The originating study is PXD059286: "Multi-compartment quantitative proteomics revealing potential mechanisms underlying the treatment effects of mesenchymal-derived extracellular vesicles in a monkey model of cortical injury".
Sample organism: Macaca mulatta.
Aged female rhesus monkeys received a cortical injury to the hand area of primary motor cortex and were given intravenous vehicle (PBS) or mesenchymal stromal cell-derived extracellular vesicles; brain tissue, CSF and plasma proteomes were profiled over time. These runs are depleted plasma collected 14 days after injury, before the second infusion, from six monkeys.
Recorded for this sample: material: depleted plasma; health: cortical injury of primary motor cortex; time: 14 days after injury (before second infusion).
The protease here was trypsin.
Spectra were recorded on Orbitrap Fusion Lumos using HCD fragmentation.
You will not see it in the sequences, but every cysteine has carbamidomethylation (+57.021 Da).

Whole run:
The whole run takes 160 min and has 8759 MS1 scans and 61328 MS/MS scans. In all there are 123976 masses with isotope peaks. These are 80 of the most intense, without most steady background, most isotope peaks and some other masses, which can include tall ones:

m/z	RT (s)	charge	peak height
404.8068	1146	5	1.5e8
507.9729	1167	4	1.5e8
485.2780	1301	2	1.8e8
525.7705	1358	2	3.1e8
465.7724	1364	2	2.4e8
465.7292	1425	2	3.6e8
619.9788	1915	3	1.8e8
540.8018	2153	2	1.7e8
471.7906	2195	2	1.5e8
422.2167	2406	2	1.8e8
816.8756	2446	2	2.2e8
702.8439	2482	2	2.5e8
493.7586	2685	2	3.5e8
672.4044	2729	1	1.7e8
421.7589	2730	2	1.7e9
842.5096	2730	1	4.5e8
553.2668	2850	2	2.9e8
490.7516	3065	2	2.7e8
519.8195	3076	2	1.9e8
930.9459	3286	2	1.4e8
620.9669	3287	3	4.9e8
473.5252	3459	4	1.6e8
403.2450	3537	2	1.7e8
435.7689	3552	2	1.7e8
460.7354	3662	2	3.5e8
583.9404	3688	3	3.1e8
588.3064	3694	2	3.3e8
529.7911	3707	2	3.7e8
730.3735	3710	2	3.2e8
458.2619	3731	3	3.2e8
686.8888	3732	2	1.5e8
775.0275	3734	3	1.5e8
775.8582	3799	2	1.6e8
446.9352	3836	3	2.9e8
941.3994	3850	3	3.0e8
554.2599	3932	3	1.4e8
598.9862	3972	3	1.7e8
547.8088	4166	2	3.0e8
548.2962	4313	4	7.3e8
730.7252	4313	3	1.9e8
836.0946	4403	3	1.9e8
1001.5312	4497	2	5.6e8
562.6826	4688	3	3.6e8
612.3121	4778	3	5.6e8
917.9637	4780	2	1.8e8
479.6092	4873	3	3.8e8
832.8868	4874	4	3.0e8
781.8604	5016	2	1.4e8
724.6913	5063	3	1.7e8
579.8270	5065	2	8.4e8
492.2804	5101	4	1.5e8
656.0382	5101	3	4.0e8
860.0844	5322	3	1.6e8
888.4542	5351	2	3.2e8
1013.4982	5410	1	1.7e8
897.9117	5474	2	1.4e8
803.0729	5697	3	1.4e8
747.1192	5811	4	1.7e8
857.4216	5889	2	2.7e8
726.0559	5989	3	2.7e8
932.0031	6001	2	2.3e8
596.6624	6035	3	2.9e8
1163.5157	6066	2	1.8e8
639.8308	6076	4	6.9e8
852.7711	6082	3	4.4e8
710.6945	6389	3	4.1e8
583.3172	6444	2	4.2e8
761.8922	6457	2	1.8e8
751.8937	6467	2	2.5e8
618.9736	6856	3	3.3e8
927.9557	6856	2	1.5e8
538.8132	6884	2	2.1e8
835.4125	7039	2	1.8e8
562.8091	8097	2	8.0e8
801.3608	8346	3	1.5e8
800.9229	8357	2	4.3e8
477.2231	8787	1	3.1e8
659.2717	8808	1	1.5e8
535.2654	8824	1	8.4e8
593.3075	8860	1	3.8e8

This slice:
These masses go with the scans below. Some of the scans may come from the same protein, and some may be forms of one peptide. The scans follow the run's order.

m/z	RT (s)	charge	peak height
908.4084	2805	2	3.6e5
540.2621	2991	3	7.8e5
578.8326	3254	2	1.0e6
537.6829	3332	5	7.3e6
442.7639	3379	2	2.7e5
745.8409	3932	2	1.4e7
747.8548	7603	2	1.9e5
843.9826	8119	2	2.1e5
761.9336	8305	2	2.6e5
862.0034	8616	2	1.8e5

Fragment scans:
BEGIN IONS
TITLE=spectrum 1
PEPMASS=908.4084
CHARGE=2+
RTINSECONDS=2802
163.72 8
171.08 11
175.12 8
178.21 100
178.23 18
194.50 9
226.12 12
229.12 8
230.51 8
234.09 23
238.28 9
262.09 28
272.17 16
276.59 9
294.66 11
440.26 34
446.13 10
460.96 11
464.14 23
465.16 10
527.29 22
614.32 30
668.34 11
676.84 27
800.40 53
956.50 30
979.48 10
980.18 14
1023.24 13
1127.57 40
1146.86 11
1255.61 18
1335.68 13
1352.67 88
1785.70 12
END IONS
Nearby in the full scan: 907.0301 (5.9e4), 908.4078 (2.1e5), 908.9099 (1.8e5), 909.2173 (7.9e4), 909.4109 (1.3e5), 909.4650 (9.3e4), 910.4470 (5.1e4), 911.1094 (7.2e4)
Peak identities: 175.12: y1+ +R, 272.17: y2+ +P, 440.26: y4+ +PA, 527.29: y5+ +S, 614.32: y6+ +S, 800.40: y7+ +W, 956.50: y9+ +GV, 1127.57: y11+ +GN, 1255.61: y12+ +Q, 1352.67: y13+ +P, 676.84: y13++, 262.09: b2+ +CT, 464.14: b4+ +SD, 446.13: b4-H2O+, 234.09: a2+, 226.12: internal PQ
Assignment: CTSDPQGNGVWSSPAPR (prob. 0.99)

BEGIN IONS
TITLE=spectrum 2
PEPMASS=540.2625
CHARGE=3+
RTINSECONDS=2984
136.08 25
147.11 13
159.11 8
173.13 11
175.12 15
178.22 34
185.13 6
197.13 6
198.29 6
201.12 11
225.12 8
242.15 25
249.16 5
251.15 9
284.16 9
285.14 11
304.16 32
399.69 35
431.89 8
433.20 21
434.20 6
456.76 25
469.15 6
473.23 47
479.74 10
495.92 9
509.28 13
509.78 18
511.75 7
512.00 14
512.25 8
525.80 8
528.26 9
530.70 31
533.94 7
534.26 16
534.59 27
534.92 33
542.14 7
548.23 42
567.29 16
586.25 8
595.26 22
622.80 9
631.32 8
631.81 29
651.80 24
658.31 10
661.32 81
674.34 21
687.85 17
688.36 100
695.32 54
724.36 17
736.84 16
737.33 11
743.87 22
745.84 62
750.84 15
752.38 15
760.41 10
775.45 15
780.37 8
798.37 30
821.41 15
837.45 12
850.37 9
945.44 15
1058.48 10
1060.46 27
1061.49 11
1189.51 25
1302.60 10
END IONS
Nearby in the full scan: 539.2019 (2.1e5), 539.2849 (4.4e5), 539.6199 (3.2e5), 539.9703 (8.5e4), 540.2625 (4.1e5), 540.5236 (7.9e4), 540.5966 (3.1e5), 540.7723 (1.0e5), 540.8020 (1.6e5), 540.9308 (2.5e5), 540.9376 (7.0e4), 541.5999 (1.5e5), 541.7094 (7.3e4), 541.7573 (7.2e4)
Peak identities: 175.12: y1+ +R, 304.16: y2+ +E, 433.20: y3+ +E, 548.23: y4+ +D, 661.32: y5+ +L, 798.37: y6+ +H, 399.69: y6++, 945.44: y7+ +F, 473.23: y7++, 1060.46: y8+ +D, 1189.51: y9+ +E, 595.26: y9++, 1302.60: y10+ +L, 651.80: y10++, 695.32: y11++ +S, 745.84: y12++ +T, 674.34: b6+, 821.41: b7+ +F, 479.74: b8++ +H, 658.31: b11++ +LDE, 780.37: y6-H2O+, 586.25: y9-H2O++, 736.84: y12-H2O++, 737.33: y12-NH3++, 534.26: parent-H2O+++, 534.59: parent-NH3+++, 173.13: internal SL-CO, 201.12: internal SL, 251.15: internal HL, 285.14: internal FH, 534.92: parent-NH3+++ isotope
Assignment: KTSLEDFHLDEER (prob. 0.99)

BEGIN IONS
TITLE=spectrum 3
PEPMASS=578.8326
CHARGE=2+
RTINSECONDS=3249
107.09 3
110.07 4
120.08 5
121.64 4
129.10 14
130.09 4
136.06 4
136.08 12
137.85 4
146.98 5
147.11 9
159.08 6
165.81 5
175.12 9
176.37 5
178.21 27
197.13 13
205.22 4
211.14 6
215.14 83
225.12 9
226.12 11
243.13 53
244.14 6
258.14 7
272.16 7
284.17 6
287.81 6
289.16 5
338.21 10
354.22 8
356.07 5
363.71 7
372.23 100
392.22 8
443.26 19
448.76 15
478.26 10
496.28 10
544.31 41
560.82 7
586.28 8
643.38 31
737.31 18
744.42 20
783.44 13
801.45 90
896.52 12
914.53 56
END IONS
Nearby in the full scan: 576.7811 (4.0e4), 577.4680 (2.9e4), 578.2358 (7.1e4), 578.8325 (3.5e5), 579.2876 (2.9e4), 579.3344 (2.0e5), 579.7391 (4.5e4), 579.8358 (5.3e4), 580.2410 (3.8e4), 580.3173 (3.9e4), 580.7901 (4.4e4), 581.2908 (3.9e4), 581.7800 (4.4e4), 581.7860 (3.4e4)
Peak identities: 147.11: y1+ +K, 372.23: y3+ +PQ, 443.26: y4+ +A, 544.31: y5+ +T, 643.38: y6+ +V, 744.42: y7+ +T, 801.45: y8+ +G, 914.53: y9+ +L, 243.13: b2+ +EL, 129.10: y1-H2O+, 130.09: y1-NH3+, 258.14: y2-NH3+, 363.71: y7-H2O++, 783.44: y8-H2O+, 392.22: y8-H2O++, 896.52: y9-H2O+, 448.76: y9-H2O++, 225.12: b2-H2O+, 338.21: b3-H2O+, 496.28: b5-H2O+, 215.14: a2+, 159.08: internal GT, 226.12: internal PQ, 272.16: internal LGT
Assignment: ELLGTVTAPQK (prob. 0.99)

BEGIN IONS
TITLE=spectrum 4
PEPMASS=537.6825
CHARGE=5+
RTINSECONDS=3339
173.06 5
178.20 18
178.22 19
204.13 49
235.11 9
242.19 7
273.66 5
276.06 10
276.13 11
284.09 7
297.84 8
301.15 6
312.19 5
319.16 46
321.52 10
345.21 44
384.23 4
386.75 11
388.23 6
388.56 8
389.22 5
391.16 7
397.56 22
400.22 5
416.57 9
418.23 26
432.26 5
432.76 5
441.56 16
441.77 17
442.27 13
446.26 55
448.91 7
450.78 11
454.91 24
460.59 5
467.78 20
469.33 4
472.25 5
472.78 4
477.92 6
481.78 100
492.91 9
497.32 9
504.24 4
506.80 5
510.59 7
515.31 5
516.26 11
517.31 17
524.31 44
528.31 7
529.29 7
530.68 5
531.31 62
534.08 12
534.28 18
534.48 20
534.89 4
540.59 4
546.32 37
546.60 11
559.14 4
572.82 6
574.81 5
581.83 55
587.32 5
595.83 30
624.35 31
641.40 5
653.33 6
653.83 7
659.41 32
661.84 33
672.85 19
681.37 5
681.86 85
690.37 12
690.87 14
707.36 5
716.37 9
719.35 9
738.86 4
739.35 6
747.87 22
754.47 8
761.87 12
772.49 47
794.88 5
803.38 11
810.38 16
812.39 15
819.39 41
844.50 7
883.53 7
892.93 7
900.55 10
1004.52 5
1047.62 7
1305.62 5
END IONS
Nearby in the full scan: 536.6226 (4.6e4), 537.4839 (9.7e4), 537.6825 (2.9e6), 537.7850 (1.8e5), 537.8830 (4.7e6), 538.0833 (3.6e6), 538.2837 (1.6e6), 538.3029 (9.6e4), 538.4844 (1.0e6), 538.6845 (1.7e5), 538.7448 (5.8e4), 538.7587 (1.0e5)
Peak identities: nothing assigned
Assignment: none found

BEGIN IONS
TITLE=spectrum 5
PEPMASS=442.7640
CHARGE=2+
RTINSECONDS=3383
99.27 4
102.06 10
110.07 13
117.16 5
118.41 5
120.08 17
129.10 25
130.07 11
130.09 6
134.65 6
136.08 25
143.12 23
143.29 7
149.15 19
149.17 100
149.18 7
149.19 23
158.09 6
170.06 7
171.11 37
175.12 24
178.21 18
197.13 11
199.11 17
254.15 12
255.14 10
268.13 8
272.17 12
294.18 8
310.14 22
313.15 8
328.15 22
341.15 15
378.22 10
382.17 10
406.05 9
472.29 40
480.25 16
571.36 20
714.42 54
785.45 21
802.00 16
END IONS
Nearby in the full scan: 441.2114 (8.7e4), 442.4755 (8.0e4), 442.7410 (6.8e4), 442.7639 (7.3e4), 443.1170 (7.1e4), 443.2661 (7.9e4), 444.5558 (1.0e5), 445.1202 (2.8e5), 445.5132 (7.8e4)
Peak identities: 175.12: y1+ +R, 272.17: y2+ +P, 472.29: y4+ +LS, 714.42: y6+ +LE, 171.11: b2+ +AV, 158.09: y1-NH3+, 255.14: y2-NH3+, 143.12: a2+, 102.06: immonium E
Assignment: AVLELSPR (prob. 0.65); else anything else (prob. 0.35)

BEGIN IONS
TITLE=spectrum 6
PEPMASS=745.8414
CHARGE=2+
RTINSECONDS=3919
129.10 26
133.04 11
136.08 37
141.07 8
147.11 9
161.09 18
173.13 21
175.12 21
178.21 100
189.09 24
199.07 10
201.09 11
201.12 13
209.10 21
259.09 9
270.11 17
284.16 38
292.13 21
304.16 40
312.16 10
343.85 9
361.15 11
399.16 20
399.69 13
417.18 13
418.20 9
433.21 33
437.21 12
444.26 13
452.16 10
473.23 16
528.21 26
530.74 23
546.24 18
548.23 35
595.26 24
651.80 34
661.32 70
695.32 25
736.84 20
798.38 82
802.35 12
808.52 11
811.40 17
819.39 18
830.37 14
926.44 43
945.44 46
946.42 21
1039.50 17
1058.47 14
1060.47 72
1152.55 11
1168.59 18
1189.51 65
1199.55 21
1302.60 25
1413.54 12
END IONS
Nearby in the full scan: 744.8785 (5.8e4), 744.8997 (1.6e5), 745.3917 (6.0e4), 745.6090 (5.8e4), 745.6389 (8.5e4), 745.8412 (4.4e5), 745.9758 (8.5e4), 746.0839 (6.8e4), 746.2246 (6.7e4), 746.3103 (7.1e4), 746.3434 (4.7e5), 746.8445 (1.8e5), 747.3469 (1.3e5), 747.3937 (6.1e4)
Against scan 2, this peptide measures about 128.10 Da lighter. Recurring here: scan 2's y7+, y7++, y8+, y9+, y9++, y10+, y10++ and y11++. Moved by the same mass: scan 2's b6+ to 546.24 (b5+ here).
Peak identities: 175.12: y1+ +R, 304.16: y2+ +E, 433.21: y3+ +E, 548.23: y4+ +D, 661.32: y5+ +L, 798.38: y6+ +H, 399.69: y6++, 945.44: y7+ +F, 473.23: y7++, 1060.47: y8+ +D, 530.74: y8++, 1189.51: y9+ +E, 595.26: y9++, 1302.60: y10+ +L, 651.80: y10++, 695.32: y11++ +S, 189.09: b2+ +TS, 546.24: b5+ +LED, 830.37: b7+ +FH, 1058.47: b9+ +LD, 284.16: b3-H2O+, 161.09: a2+, 736.84: parent-H2O++, 173.13: internal SL-CO, 201.12: internal SL, 259.09: internal EE
Assignment: TSLEDFHLDEER (prob. 0.99)

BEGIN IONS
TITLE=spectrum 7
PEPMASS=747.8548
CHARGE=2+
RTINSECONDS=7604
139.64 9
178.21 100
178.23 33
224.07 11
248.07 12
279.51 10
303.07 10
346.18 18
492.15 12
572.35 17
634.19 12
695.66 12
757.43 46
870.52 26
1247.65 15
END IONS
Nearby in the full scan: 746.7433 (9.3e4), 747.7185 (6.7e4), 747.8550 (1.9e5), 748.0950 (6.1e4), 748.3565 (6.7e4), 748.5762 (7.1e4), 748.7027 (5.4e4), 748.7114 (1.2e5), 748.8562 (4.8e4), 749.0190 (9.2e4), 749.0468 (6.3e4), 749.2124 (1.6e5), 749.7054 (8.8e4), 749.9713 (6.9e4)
Peak identities: 346.18: y3+ +NGR, 572.35: y5+ +LL, 757.43: y7+ +GQ, 870.52: y8+ +L, 1247.65: y11+ +DDF, 248.07: b2+ +SC
Assignment: SCDDFLGQLLNGR (prob. 0.90)

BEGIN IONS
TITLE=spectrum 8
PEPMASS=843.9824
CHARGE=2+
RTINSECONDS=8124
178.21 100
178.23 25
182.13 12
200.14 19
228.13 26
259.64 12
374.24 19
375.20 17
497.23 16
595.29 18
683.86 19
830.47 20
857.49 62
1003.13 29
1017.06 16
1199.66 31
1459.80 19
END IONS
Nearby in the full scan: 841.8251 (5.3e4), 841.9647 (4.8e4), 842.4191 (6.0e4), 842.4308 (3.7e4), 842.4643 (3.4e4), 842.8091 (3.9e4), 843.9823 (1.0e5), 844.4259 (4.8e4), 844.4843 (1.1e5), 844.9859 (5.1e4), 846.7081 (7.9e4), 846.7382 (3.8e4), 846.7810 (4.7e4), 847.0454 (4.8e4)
Peak identities: 374.24: y4+, 857.49: y8+, 1199.66: y11+ +TLQ, 1459.80: y13+ +FL, 228.13: b2+ +QV, 375.20: b3+ +F, 830.47: b7+, 200.14: a2+
Assignment: QVFLTLQPTWVAVGK (prob. 0.90)

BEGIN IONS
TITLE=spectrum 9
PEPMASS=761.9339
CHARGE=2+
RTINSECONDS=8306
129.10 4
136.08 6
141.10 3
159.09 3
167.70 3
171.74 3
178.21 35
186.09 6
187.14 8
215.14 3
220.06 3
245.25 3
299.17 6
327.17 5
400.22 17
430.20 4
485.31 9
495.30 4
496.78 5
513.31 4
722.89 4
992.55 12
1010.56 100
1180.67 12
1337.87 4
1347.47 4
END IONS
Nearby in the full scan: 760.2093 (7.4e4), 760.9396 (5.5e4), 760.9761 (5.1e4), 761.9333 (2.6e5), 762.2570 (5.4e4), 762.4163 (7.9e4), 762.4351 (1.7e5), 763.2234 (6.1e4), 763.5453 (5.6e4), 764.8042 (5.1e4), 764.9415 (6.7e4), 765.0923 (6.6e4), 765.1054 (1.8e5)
Peak identities: 1010.56: y8+, 215.14: b2+ +IT, 400.22: b4+ +NA, 513.31: b5+ +L, 129.10: y1-H2O+, 992.55: y8-H2O+, 496.78: y8-H2O++, 495.30: b5-H2O+, 187.14: a2+, 485.31: a5+, 186.09: internal NA, 299.17: internal NAL
Assignment: ITNALDLKEHLQK (prob. 0.90)

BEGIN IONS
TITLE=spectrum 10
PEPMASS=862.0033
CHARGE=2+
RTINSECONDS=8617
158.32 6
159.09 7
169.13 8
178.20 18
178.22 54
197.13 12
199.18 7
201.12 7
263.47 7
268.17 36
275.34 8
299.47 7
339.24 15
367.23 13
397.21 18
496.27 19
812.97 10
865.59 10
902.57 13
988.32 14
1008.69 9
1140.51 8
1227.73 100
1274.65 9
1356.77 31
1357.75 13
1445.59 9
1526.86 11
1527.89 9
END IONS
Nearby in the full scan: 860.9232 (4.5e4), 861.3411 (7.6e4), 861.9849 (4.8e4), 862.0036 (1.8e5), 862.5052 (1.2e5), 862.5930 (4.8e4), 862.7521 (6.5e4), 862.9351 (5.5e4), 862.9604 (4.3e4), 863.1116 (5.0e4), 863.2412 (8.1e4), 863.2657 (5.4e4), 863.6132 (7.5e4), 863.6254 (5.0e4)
Peak identities: 902.57: y8+, 1227.73: y11+ +PLD, 1356.77: y12+ +E, 1526.86: y14+ +AV, 197.13: b2+ +VP, 268.17: b3+ +A, 367.23: b4+ +V, 496.27: b5+ +E, 169.13: a2+, 339.24: a4+, 201.12: internal SL, 397.21: internal PAVE
Assignment: VPAVEPLDSLTLSLLR (prob. 0.90)

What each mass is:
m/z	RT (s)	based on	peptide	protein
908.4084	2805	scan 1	CTSDPQGNGVWSSPAPR	Complement C3b/C4b receptor 1 like (F7GSR8)
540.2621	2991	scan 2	KTSLEDFHLDEER	SERPINF1
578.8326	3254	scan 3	ELLGTVTAPQK	SERPINF1
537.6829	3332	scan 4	not assigned	-
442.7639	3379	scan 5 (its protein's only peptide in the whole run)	AVLELSPR (uncertain)	Olfactory receptor OR11-14 (G7NE62), if the peptide is right (rests on one peptide)
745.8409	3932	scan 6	TSLEDFHLDEER	SERPINF1
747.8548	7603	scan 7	SCDDFLGQLLNGR	Complement C3b/C4b receptor 1 like (F7GSR8)
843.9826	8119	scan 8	QVFLTLQPTWVAVGK	Intercellular adhesion molecule N-terminal domain-containing protein (A0A8J8Y0H8)
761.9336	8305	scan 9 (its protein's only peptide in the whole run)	ITNALDLKEHLQK	ABCA5 (rests on one peptide)
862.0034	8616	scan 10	VPAVEPLDSLTLSLLR	Intercellular adhesion molecule N-terminal domain-containing protein (A0A8J8Y0H8)

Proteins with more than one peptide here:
- Scans 1 and 7: 2 peptides of Complement C3b/C4b receptor 1 like (F7GSR8). These scans cover residues 349-361 and 524-540 of its 569 residues.
- Scans 2, 3 and 6: 3 peptides of Serpin family F member 1 (SERPINF1, F6ZGR2). These scans cover residues 124-134 and 225-237 of its 418 residues.
- Scans 8 and 10: 2 peptides of Intercellular adhesion molecule N-terminal domain-containing protein (EGK_08876, A0A8J8Y0H8). These scans cover residues 114-128 and 136-151 of its 275 residues.